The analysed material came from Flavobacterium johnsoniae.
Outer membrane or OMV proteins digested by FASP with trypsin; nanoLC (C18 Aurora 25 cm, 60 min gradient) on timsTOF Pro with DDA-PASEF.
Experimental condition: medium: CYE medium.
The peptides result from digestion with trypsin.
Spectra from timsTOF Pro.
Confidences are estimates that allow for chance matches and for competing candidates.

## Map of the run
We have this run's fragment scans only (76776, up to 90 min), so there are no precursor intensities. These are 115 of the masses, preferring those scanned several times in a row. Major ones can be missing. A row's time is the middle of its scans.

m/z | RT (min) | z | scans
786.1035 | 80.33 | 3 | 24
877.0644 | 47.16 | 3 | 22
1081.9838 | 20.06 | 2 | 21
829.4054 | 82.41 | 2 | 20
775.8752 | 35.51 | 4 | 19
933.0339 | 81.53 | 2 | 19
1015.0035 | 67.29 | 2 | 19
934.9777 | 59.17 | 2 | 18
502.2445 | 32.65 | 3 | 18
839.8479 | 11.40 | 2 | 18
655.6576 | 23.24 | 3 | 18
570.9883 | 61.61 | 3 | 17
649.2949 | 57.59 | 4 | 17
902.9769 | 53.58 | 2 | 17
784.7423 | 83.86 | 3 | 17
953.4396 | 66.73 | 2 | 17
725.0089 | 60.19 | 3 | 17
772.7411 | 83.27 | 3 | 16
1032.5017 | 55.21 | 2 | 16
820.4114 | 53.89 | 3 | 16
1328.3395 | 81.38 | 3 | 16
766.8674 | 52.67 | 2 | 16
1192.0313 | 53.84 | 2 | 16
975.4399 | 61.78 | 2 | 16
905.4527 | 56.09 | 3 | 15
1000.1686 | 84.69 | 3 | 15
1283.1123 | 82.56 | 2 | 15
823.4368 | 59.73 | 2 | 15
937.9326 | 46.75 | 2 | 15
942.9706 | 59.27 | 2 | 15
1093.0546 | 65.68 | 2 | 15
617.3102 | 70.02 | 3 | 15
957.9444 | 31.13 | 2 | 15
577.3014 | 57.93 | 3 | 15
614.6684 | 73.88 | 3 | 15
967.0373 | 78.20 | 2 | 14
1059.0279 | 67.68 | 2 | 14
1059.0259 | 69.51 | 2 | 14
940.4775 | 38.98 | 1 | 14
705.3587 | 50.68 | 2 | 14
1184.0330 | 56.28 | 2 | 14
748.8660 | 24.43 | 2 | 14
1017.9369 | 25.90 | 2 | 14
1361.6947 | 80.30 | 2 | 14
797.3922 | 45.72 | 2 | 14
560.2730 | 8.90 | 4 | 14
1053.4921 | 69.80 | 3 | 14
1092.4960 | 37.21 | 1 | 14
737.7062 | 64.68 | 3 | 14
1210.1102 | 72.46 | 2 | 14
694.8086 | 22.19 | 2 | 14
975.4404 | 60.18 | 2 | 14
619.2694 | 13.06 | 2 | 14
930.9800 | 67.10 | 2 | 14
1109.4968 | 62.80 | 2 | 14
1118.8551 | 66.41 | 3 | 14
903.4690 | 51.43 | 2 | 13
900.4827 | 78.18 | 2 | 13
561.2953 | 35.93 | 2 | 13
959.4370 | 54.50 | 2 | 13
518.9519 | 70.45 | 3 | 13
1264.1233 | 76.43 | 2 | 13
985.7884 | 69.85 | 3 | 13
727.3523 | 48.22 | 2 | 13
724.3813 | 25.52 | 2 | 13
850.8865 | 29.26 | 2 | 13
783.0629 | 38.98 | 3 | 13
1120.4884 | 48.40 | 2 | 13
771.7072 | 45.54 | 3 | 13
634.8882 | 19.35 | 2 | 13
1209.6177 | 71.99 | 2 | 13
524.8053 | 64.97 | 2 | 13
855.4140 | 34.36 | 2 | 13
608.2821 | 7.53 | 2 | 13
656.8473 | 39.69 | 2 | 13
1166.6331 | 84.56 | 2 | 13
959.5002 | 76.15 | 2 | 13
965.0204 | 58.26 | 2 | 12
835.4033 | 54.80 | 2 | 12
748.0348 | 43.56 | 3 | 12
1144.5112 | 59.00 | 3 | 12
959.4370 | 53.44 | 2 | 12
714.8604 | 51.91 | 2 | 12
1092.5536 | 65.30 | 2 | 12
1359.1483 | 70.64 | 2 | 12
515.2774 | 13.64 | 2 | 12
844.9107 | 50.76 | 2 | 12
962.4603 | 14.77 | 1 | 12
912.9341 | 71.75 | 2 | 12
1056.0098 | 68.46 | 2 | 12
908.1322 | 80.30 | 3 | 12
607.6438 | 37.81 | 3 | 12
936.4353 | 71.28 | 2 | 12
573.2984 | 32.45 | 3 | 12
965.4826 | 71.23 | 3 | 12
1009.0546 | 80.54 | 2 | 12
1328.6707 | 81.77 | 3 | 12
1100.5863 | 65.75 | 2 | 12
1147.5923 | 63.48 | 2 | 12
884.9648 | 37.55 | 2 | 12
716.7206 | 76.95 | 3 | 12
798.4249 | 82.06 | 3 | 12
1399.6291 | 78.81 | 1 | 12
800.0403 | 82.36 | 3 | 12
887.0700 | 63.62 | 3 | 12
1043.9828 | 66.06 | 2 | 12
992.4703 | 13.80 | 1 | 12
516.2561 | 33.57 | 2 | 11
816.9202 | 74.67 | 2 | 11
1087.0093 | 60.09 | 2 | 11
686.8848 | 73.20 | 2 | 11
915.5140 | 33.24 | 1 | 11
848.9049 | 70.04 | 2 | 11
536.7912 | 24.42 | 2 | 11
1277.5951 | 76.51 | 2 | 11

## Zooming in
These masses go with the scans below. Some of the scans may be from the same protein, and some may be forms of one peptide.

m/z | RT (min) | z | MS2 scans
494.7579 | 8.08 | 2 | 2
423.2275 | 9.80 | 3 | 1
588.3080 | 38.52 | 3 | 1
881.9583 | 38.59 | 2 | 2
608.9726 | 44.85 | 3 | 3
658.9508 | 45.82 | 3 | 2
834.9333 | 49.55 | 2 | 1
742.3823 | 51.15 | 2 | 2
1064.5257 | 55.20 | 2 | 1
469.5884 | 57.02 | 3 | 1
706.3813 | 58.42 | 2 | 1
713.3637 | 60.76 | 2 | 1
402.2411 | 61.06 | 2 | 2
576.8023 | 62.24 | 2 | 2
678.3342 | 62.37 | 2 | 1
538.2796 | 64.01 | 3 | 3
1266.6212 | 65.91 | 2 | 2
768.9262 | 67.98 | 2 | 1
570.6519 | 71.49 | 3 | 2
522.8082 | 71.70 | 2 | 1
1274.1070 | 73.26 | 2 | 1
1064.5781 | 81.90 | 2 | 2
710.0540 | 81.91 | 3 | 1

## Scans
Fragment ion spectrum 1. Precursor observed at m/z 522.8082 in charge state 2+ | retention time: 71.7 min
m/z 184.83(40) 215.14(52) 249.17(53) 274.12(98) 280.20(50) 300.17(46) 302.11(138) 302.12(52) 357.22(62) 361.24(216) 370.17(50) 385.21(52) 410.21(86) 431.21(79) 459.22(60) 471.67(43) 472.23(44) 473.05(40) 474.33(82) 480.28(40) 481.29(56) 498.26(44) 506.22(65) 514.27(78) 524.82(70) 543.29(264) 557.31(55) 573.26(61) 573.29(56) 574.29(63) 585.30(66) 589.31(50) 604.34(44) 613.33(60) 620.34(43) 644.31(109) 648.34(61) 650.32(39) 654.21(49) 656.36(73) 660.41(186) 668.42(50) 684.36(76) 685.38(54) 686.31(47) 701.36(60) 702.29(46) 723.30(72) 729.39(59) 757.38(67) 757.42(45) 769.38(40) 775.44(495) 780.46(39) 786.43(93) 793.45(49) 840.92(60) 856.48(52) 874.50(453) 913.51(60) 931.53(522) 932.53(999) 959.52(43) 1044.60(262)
Best match: IGVDWIITK 0.99
From: Efflux transporter, RND family, MFP subunit (Fjoh_0906, A5FLI1)
Fragment assignments:
- 931.53: y8+
- 775.44: y6+
- 874.50: y7+
- 1044.60: precursor+
- 361.24: y3+
- 660.41: y5+
- 474.33: y4+
- 514.27: int. VDWI
- 684.36: b6+
- 913.51: y8-H2O+
- 385.21: b4+
- 856.48: y7-H2O+
- 757.42: y6-H2O+

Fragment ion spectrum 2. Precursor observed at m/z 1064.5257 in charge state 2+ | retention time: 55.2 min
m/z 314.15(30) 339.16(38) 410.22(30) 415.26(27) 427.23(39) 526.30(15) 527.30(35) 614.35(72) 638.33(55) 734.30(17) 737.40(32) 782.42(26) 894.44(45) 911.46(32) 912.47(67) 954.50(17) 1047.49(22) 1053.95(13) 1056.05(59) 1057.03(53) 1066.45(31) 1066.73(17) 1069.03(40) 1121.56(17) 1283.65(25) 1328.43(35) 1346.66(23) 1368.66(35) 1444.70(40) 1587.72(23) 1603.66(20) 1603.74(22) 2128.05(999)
Best match: GGAQLVQQEPDASSFPNGGIR 0.90
From: Glutamine synthetase, catalytic region (Fjoh_2345, A5FHE2)
Fragment assignments:
- 2128.05: precursor+
- 894.44: b9-NH3+
- 427.23: b5+
- 1368.66: b14+
- 911.46: b9+
- 314.15: b4+
- 782.42: b8+
- 1346.66: y13+
- 526.30: b6+

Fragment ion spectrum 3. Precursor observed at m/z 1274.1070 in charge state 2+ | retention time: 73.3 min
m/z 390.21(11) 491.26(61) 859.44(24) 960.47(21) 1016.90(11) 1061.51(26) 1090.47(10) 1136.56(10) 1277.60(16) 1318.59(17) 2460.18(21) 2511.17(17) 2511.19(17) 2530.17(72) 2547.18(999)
Best match: unidentified

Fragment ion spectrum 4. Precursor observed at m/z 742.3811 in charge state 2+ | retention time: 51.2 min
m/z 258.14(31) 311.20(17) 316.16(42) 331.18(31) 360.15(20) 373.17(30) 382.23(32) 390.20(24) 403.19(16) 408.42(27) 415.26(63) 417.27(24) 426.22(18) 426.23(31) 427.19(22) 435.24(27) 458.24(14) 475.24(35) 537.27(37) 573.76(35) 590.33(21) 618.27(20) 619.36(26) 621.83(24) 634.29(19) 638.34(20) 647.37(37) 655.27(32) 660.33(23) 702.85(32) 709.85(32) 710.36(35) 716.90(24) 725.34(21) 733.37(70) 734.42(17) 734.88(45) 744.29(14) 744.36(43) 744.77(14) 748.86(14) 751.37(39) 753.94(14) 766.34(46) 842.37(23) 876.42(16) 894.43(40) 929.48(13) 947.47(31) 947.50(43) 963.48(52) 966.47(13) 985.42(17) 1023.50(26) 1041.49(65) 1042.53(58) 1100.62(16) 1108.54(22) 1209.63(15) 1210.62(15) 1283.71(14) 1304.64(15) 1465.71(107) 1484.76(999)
Best match: KSNLFGSNVFNEK 0.90
From: Glutamine synthetase, catalytic region (Fjoh_2345, A5FHE2)
Fragment assignments:
- 733.37: precursor-H2O++
- 1041.49: y9+
- 947.50: b9+
- 894.43: y8+
- 537.27: y4+
- 426.23: b4-NH3+
- 258.14: y2-H2O+
- 373.17: y3-NH3+
- 1023.50: y9-H2O+
- 390.20: y3+
- 660.33: b12-H2O++
- 590.33: b5+
- 876.42: y8-H2O+
- 929.48: b9-H2O+

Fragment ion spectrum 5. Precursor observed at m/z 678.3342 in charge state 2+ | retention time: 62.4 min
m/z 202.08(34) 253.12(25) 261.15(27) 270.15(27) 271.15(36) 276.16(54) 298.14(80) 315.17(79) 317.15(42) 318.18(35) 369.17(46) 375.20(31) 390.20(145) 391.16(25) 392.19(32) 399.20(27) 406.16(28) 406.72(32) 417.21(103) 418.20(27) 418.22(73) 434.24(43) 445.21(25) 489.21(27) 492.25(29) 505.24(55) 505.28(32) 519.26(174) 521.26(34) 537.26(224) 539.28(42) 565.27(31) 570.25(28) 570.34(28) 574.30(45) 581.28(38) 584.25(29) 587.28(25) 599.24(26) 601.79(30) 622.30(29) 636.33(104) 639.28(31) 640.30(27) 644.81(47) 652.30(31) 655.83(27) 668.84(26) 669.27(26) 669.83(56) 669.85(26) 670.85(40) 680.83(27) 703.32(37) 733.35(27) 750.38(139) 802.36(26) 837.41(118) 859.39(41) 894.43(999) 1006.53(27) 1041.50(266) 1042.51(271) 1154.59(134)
Compared with scan 4, the neutral mass is about 128.09 Da lighter. Shared peaks include that scan's y3+, y4+, y8+ and y9+.
Best match: SNLFGSNVFNEK 0.99
From: Glutamine synthetase, catalytic region (Fjoh_2345, A5FHE2)
Fragment assignments:
- 894.43: y8+
- 1042.51: y9+ isotope
- 1041.50: y9+
- 537.26: y4+
- 519.26: b5+
- 390.20: y3+
- 750.38: y6+
- 1154.59: y10+
- 837.41: y7+
- 636.33: y5+
- 298.14: b3-NH3+
- 315.17: b3+
- 276.16: y2+
- 202.08: b2+
- 521.26: y9++
- 375.20: int. NLF
- 733.35: y6-NH3+
- 391.16: int. FNE
- 445.21: b4-NH3+

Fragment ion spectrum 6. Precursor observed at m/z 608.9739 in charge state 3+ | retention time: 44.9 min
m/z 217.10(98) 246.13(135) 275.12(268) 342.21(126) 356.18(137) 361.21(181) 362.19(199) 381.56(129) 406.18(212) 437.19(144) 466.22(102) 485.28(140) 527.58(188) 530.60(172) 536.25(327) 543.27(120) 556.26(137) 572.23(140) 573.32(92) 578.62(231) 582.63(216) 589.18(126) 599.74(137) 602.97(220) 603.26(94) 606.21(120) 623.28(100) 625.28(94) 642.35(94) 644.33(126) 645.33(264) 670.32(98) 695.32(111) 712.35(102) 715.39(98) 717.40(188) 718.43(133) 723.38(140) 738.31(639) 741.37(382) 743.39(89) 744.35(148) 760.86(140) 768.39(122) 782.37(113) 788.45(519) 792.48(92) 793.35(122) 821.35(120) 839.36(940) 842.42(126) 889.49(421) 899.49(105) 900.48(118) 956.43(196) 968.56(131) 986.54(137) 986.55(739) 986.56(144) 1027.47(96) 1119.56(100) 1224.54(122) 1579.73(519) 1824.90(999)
Best match: no reliable match

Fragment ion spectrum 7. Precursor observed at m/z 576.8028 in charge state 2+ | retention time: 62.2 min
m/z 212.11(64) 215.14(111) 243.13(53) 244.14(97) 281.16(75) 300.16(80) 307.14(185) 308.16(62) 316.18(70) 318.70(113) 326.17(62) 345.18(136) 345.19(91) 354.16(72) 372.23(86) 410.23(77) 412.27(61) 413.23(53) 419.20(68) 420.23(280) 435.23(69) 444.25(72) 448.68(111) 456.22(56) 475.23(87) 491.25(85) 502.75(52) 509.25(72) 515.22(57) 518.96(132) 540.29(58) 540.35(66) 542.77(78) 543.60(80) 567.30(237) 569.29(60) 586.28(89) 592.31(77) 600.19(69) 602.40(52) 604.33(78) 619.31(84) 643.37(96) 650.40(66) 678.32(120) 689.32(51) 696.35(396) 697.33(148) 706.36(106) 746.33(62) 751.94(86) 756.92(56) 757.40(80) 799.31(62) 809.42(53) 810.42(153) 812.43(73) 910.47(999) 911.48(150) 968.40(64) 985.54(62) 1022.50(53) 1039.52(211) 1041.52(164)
Best match: IETLEFIC(+57.02)K 0.99
From: Candidate esterase Carbohydrate esterase family 4 (Fjoh_3917, A5FCZ8)
Fragment assignments:
- 910.47: y7+
- 420.23: y3+
- 567.30: y4+
- 1039.52: y8+
- 307.14: y2+
- 678.32: y5-H2O+
- 215.14: a2+
- 491.25: int. TLEF
- 316.18: a3+
- 326.17: b3-H2O+
- 243.13: b2+
- 809.42: y6+

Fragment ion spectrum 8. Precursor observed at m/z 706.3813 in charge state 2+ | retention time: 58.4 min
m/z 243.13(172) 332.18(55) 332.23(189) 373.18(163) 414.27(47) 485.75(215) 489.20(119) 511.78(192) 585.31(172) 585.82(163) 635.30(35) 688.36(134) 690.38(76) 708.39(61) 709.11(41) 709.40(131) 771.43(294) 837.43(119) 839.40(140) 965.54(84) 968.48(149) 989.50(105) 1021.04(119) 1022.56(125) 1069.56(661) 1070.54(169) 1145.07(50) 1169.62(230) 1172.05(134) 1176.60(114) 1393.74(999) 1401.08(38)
Best match: EIFGKEFETIAK 0.90
From: Glutamine synthetase, catalytic region (Fjoh_2345, A5FHE2)
Fragment assignments:
- 1169.62: y10+
- 511.78: y9++
- 243.13: b2+
- 585.31: y10++
- 1022.56: y9+
- 837.43: y7+
- 1176.60: b10-H2O+
- 965.54: y8+
- 690.38: y6-H2O+
- 708.39: y6+
- 414.27: y4-H2O+

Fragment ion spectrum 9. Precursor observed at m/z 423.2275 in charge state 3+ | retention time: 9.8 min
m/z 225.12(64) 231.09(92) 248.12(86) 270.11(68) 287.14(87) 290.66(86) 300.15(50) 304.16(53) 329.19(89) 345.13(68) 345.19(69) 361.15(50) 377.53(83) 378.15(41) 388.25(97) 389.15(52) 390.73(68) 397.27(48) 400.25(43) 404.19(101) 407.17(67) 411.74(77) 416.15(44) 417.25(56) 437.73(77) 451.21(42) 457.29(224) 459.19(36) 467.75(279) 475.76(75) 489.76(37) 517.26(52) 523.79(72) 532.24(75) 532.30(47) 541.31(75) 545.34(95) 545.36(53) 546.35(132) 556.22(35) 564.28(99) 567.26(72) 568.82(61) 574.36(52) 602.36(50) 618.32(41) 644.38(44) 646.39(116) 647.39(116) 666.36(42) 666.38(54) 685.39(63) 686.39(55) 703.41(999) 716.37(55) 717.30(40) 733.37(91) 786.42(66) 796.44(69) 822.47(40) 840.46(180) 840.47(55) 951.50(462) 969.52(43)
Best match: DAIQHGTKIER 0.99
From: Glutamine synthetase, catalytic region (Fjoh_2345, A5FHE2)
Fragment assignments:
- 703.41: y6+
- 951.50: y8-NH3+
- 646.39: y5+
- 545.34: y4+
- 287.14: y2-NH3+
- 411.74: y7-H2O++
- 475.76: y8-H2O++
- 541.31: y9++
- 685.39: y6-H2O+
- 417.25: y3+
- 686.39: y6-NH3+
- 840.47: y7+
- 304.16: y2+
- 532.30: y9-H2O++
- 400.25: int. GTKI
- 822.47: y7-H2O+

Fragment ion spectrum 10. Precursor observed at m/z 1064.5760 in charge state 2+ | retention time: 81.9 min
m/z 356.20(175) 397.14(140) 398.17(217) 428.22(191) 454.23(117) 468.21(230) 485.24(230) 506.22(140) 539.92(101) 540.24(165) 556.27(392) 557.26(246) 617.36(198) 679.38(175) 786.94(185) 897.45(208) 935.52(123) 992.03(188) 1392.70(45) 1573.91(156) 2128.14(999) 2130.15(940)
Best match: LGANEAPPAIMSVFIGAQLTK 0.60; else something unlisted 0.40
From: Glutamine synthetase, catalytic region (Fjoh_2345, A5FHE2), if the peptide is right
Fragment assignments:
- 2128.14: precursor+
- 556.27: b6+
- 468.21: b5-NH3+
- 485.24: b5+
- 617.36: y6+
- 786.94: y15++
- 356.20: b4+

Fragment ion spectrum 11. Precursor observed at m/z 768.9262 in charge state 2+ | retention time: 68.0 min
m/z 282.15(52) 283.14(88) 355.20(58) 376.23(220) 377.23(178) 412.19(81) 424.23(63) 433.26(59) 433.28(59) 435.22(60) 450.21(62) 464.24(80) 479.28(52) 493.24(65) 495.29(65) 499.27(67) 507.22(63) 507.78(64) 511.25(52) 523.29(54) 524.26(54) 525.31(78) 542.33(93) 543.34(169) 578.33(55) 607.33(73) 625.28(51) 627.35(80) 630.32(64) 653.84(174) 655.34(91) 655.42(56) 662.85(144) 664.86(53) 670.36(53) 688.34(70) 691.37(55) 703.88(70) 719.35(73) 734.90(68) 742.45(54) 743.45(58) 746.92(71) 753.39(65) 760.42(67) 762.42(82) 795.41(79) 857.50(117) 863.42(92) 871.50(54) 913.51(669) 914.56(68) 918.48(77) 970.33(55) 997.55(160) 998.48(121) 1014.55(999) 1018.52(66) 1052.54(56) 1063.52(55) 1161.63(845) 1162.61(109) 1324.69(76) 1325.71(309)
Best match: VIYFTGNSLGLQPK 0.99
From: Kynureninase (kynU, A5FMM4)
Fragment assignments:
- 1014.55: y10+
- 1161.63: y11+
- 913.51: y9+
- 376.23: b3+
- 653.84: y12-H2O++
- 997.55: y10-NH3+
- 662.85: y12++
- 542.33: y5+
- 795.41: b7+
- 525.31: y5-NH3+
- 1324.69: y12+
- 499.27: y10-NH3++
- 760.42: precursor-NH3++
- 507.78: y10++
- 424.23: int. IYF
- 355.20: y3-NH3+
- 655.42: y6+
- 1052.54: b10+
- 523.29: b4+
- 742.45: y7+

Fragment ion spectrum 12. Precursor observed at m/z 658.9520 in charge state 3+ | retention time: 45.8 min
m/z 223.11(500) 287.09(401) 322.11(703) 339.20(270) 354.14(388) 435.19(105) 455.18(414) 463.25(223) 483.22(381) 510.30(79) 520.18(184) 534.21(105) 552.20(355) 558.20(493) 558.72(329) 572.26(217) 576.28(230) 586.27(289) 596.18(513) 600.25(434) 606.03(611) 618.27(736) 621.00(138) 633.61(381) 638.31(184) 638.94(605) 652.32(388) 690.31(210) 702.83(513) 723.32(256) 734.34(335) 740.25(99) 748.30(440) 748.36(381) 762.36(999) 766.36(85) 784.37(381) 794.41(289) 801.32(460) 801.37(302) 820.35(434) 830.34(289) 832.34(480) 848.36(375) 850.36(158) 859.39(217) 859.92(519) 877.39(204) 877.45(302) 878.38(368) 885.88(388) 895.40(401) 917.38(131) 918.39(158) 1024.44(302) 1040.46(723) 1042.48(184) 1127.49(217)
Best match: HDAFFETSYDGNESVEK 0.90
From: Glutamine synthetase, catalytic region (Fjoh_2345, A5FHE2)
Fragment assignments:
- 762.36: y7+
- 618.27: b5+
- 1040.46: y9+
- 748.30: b13-H2O++
- 600.25: b5-H2O+
- 848.36: b7+
- 830.34: b7-H2O+
- 859.39: y8-H2O+
- 1127.49: y10+
- 877.39: y8+
- 917.38: b8-H2O+

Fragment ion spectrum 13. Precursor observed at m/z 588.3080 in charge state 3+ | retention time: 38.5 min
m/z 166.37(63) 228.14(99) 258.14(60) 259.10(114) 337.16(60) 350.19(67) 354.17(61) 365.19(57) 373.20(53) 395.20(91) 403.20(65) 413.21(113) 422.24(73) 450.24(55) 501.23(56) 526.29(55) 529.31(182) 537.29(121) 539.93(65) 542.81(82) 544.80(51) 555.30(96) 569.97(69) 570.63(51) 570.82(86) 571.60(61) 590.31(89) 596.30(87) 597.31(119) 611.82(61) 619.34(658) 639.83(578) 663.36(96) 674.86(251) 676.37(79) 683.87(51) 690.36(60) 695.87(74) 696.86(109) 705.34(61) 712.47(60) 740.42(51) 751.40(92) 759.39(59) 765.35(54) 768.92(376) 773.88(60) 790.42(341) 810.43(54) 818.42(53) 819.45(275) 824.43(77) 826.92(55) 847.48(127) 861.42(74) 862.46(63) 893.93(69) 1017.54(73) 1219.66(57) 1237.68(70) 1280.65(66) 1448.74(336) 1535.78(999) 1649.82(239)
Best match: LNSGISSSQVNFPEKR 0.99
From: Copper-exporting ATPase (Fjoh_2536, A5FGV9)
Fragment assignments:
- 1535.78: y14+
- 639.83: y11++
- 790.42: y6+
- 1448.74: y13+
- 1649.82: y15+
- 529.31: y4+
- 228.14: b2+
- 596.30: y10++
- 676.37: y5+
- 1017.54: y8+
- 354.17: b4-H2O+
- 759.39: y14-H2O++

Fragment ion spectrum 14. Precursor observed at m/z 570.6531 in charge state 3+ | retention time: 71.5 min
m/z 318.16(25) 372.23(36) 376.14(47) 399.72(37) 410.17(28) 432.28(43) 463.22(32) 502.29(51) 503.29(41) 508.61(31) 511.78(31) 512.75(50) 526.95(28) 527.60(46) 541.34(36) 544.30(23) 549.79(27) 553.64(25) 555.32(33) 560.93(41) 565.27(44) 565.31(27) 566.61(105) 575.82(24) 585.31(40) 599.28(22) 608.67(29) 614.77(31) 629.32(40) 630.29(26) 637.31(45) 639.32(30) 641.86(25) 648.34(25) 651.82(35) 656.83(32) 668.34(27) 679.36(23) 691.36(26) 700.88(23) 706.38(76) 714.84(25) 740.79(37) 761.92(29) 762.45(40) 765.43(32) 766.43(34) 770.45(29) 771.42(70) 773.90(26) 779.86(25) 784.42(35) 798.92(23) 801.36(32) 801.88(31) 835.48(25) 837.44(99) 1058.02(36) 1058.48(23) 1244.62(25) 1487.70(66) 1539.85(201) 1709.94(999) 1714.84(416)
Compared with scan 8, this peptide measures about 298.19 Da heavier. Recurring here: that scan's y7+, y9++ and y10++.
Best match: GLKEIFGKEFETIAK 0.99
From: Glutamine synthetase, catalytic region (Fjoh_2345, A5FHE2)
Fragment assignments:
- 1709.94: precursor+
- 1539.85: y13+
- 837.44: y7+
- 706.38: y12++
- 432.28: y4+
- 585.31: y10++
- 541.34: b5+
- 511.78: y9++
- 761.92: y13-NH3++
- 691.36: y6-NH3+
- 773.90: b14-NH3++
- 641.86: y11++
- 544.30: y5-NH3+

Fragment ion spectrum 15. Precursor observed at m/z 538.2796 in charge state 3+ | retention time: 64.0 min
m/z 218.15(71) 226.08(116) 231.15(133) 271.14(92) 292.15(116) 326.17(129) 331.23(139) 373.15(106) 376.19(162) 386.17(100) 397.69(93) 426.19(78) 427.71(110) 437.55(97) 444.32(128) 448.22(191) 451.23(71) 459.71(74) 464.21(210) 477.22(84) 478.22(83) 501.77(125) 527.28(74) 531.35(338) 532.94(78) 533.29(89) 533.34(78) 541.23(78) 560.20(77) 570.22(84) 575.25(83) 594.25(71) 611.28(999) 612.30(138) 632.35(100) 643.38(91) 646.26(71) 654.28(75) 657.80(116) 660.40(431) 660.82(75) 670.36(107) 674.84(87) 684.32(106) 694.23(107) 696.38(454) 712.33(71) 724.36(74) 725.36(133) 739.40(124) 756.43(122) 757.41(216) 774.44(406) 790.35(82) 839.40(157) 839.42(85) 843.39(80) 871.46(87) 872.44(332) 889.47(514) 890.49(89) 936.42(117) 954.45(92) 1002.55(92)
Best match: GKYDFLDNESILAK 0.99
From: Copper-exporting ATPase (Fjoh_2536, A5FGV9)
Fragment assignments:
- 611.28: b5+
- 889.47: y8+
- 696.38: a6+
- 660.40: y6+
- 774.44: y7+
- 531.35: y5+
- 872.44: y8-NH3+
- 757.41: y7-NH3+
- 464.21: b4+
- 839.40: b7+
- 331.23: y3+
- 444.32: y4+
- 501.77: y9++
- 756.43: y7-H2O+
- 936.42: b8-NH3+
- 1002.55: y9+
- 871.46: y8-H2O+
- 477.22: b8++
- 724.36: b6+
- 218.15: y2+
- 594.25: b5-NH3+

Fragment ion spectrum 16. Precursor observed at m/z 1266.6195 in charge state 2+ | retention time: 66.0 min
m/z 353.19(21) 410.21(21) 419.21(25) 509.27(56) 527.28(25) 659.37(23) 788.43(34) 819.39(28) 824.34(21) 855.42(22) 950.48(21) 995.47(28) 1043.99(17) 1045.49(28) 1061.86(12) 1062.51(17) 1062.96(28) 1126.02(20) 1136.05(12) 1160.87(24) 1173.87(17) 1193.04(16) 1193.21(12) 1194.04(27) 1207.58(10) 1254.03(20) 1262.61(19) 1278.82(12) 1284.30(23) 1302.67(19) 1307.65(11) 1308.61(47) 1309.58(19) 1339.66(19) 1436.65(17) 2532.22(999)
Best match: ELQGVLDNNIQN(+0.98)GGEYQINDGIK 0.90
From: Nucleotidyl transferase (Fjoh_1064, A5FL23)
Fragment assignments:
- 2532.22: precursor+
- 509.27: b5-H2O+
- 1308.61: y12+
- 527.28: b5+
- 659.37: y6+
- 353.19: b3-H2O+
- 950.48: y8+
- 410.21: b4-H2O+
- 1339.66: b12+
- 1043.99: y19-H2O++
- 1062.51: y9-NH3+
- 1436.65: y13+
- 1207.58: b11-NH3+

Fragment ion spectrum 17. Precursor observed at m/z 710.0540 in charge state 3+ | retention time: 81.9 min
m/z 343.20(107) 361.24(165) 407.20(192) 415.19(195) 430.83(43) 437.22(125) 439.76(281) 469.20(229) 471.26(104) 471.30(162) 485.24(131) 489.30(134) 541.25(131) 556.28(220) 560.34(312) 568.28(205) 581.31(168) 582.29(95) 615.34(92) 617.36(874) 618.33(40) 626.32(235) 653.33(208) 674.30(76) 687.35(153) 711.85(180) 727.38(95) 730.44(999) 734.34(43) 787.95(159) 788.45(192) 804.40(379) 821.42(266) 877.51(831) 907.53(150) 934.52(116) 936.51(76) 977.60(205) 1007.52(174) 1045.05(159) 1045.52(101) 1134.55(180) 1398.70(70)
Best match: LGANEAPPAIMSVFIGAQLTK 0.99
From: Glutamine synthetase, catalytic region (Fjoh_2345, A5FHE2)
Fragment assignments:
- 730.44: y7+
- 617.36: y6+
- 877.51: y8+
- 804.40: b9-NH3+
- 560.34: y5+
- 821.42: b9+
- 556.28: b6+
- 653.33: b7+
- 1134.55: b12-H2O+
- 361.24: y3+
- 471.30: y4-H2O+
- 489.30: y4+
- 485.24: b5+
- 343.20: int. QLT
- 1398.70: b14+

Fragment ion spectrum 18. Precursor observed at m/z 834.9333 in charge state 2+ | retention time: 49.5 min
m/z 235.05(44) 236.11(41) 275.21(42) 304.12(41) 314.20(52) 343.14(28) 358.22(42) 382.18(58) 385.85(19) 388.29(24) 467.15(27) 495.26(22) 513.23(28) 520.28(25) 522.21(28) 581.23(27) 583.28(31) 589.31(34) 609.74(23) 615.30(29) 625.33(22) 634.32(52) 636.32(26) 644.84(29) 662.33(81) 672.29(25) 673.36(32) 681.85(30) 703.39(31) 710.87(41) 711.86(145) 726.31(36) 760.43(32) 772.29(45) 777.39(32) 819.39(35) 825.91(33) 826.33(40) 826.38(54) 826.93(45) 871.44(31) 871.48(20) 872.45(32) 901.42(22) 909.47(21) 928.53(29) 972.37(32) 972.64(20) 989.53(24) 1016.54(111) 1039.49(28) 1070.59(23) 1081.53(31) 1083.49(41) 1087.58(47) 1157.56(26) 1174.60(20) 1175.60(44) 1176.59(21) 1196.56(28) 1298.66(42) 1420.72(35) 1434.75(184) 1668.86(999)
Best match: SFFISAQQEQDLKK 0.99
From: Lipoprotein-releasing system permease protein (SAMN05444388_101876, A0A1M5HIH5)
Fragment assignments:
- 1668.86: precursor+
- 1434.75: y12+
- 1016.54: y8+
- 382.18: b3+
- 1087.58: y9+
- 275.21: y2+
- 760.43: y6+
- 872.45: y7-NH3+ isotope
- 871.44: y7-NH3+
- 1157.56: y10-NH3+
- 388.29: y3+
- 495.26: b4+
- 1174.60: y10+

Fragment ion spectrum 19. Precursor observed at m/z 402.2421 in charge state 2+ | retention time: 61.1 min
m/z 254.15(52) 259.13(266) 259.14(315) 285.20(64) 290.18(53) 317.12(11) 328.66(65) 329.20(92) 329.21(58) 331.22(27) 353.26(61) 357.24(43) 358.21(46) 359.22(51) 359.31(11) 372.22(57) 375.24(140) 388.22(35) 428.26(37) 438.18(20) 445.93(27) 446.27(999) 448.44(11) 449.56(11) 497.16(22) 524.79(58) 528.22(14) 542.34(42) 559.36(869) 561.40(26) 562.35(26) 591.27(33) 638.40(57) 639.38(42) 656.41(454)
Best match: FPIAVTR 0.98
From: Copper-exporting ATPase (Fjoh_2536, A5FGV9)
Fragment assignments:
- 446.27: y4+
- 559.36: y5+
- 656.41: y6+
- 259.14: y2-NH3+
- 375.24: y3+
- 638.40: y6-H2O+
- 358.21: b3+
- 639.38: y6-NH3+
- 428.26: y4-H2O+

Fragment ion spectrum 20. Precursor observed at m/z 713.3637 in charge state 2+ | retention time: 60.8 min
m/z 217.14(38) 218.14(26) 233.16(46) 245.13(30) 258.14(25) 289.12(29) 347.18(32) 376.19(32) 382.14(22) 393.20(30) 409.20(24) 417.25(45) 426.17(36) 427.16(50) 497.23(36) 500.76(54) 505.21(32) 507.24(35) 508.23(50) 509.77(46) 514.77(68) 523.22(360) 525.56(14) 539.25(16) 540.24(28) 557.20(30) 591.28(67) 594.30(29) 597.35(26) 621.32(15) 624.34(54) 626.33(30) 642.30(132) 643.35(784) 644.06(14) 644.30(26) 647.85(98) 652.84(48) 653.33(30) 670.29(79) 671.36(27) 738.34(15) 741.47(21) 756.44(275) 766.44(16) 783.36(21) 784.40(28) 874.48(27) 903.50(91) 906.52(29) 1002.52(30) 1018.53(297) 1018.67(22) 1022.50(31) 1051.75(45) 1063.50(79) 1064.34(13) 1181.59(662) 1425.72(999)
Best match: MLYDFLPENKR 0.99
From: Copper-exporting ATPase (Fjoh_2536, A5FGV9)
Fragment assignments:
- 1425.72: precursor+
- 643.35: y5+
- 1181.59: y9+
- 523.22: b4+
- 1018.53: y8+
- 756.44: y6+
- 642.30: a5+
- 647.85: y10++
- 903.50: y7+
- 670.29: b5+
- 500.76: y8-H2O++
- 509.77: y8++
- 417.25: y3+
- 217.14: a2+
- 426.17: int. YDF
- 505.21: b4-H2O+
- 376.19: int. DFL
- 245.13: b2+
- 626.33: y5-NH3+
- 783.36: b6+
- 539.25: int. LYDF

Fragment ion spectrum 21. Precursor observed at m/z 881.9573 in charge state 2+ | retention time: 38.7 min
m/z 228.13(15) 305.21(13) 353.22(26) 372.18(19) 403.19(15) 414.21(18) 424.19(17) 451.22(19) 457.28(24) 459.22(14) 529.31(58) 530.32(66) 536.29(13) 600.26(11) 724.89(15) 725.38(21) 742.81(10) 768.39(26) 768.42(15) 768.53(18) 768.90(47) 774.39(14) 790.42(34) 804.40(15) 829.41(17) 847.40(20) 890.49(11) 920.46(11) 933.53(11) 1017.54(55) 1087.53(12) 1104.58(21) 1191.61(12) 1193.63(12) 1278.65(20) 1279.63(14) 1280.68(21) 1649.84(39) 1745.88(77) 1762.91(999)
Same neutral mass as scan 13, at another charge and at about the same time. Recurring here: that scan's b2+, y4+, y6+, y8+ and y15+.
Best match: LNSGISSSQVNFPEKR 0.99
From: Copper-exporting ATPase (Fjoh_2536, A5FGV9)
Fragment assignments:
- 1762.91: precursor+
- 529.31: y4+
- 1017.54: y8+
- 1649.84: y15+
- 790.42: y6+
- 768.39: y14++
- 1104.58: y9+
- 1278.65: y11+
- 372.18: b4+
- 228.13: b2+
- 724.89: y13++
- 1087.53: b11+
- 1191.61: y10+

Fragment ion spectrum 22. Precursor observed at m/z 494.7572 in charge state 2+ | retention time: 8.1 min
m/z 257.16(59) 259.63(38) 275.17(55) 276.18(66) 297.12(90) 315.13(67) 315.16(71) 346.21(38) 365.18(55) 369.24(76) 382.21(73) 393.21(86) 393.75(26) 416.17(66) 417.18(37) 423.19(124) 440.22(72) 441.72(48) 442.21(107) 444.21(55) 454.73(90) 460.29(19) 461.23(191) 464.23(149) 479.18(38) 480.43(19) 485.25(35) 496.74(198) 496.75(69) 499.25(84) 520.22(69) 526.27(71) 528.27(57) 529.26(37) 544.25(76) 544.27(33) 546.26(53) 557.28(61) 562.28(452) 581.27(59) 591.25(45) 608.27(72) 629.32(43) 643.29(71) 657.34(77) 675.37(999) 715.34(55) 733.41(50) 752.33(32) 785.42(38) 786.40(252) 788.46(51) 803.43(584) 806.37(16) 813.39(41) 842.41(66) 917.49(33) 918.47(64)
Best match: ANQLTDAQK 0.99
From: Glutamine synthetase, catalytic region (Fjoh_2345, A5FHE2)
Fragment assignments:
- 675.37: y6+
- 803.43: y7+
- 562.28: y5+
- 786.40: y7-NH3+
- 461.23: y4+
- 297.12: b3-NH3+
- 393.21: y7-H2O++
- 657.34: y6-H2O+
- 315.13: int. DAQ
- 842.41: b8+
- 528.27: b5+
- 275.17: y2+
- 444.21: y4-NH3+
- 346.21: y3+
- 785.42: y7-H2O+
- 544.27: y5-H2O+
- 917.49: y8+

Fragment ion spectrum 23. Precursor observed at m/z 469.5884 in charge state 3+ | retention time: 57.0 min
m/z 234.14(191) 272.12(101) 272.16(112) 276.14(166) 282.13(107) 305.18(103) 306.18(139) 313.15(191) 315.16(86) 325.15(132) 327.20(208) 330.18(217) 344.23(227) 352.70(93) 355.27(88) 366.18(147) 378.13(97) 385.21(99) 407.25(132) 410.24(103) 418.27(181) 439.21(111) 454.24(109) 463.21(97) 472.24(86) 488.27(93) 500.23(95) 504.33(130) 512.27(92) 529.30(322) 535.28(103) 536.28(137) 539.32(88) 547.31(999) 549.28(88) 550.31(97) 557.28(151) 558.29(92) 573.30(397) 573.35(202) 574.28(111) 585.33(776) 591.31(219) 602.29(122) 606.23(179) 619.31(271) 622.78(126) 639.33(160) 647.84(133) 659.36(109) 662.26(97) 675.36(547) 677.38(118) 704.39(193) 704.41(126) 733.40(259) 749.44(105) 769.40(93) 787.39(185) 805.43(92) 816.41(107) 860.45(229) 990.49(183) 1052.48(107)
Best match: IKIDDFQEITGK 0.99
From: Copper-exporting ATPase (Fjoh_2536, A5FGV9)
Fragment assignments:
- 547.31: y5+
- 585.33: b5+
- 675.36: y6+
- 529.30: y5-H2O+
- 860.45: b7+
- 418.27: y4+
- 574.28: y10-H2O++
- 1052.48: y9+
- 305.18: y3+
- 355.27: b3+
- 472.24: int. KIDD

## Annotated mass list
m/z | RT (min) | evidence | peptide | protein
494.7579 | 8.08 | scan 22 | ANQLTDAQK | Glutamine synthetase, catalytic region (A5FHE2)
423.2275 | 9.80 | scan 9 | DAIQHGTKIER | Glutamine synthetase, catalytic region (A5FHE2)
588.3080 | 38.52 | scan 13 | LNSGISSSQVNFPEKR | Copper-exporting ATPase (A5FGV9)
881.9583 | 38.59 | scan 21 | LNSGISSSQVNFPEKR | Copper-exporting ATPase (A5FGV9)
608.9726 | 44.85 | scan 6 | not assigned | -
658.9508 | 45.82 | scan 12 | HDAFFETSYDGNESVEK | Glutamine synthetase, catalytic region (A5FHE2)
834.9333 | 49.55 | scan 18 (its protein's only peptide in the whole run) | SFFISAQQEQDLKK | Lipoprotein-releasing system permease protein (A0A1M5HIH5) (rests on one peptide)
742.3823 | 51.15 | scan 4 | KSNLFGSNVFNEK | Glutamine synthetase, catalytic region (A5FHE2)
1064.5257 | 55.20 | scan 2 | GGAQLVQQEPDASSFPNGGIR | Glutamine synthetase, catalytic region (A5FHE2)
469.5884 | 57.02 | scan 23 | IKIDDFQEITGK | Copper-exporting ATPase (A5FGV9)
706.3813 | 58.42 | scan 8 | EIFGKEFETIAK | Glutamine synthetase, catalytic region (A5FHE2)
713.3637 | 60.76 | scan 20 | MLYDFLPENKR | Copper-exporting ATPase (A5FGV9)
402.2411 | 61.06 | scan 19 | FPIAVTR | Copper-exporting ATPase (A5FGV9)
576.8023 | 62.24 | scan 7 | IETLEFIC(+57.02)K | Candidate esterase Carbohydrate esterase family 4 (A5FCZ8)
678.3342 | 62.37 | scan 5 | SNLFGSNVFNEK | Glutamine synthetase, catalytic region (A5FHE2)
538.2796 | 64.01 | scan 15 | GKYDFLDNESILAK | Copper-exporting ATPase (A5FGV9)
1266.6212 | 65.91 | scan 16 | ELQGVLDNNIQN(+0.98)GGEYQINDGIK | Nucleotidyl transferase (A5FL23)
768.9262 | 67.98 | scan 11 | VIYFTGNSLGLQPK | kynU
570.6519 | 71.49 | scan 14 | GLKEIFGKEFETIAK | Glutamine synthetase, catalytic region (A5FHE2)
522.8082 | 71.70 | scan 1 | IGVDWIITK | Efflux transporter, RND family, MFP subunit (A5FLI1)
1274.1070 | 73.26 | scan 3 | not assigned | -
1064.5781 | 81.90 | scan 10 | LGANEAPPAIMSVFIGAQLTK (uncertain) | Glutamine synthetase, catalytic region (A5FHE2), if the peptide is right
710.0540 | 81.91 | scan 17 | LGANEAPPAIMSVFIGAQLTK | Glutamine synthetase, catalytic region (A5FHE2)

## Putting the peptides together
- Scans 2, 4, 5, 8, 9, 12, 14, 17 and 22: 9 peptides of Glutamine synthetase, catalytic region (Fjoh_2345, A5FHE2). These scans cover residues 26-38, 54-64, 101-117, 119-139, 399-419, 633-647 and 677-685 of its 729 residues. Scan 10 may belong here too.
- Scans 13, 15, 19, 20, 21 and 23: 5 peptides of Copper-exporting ATPase (Fjoh_2536, A5FGV9). These scans cover residues 62-75, 109-124, 301-307 and 542-564 of its 795 residues.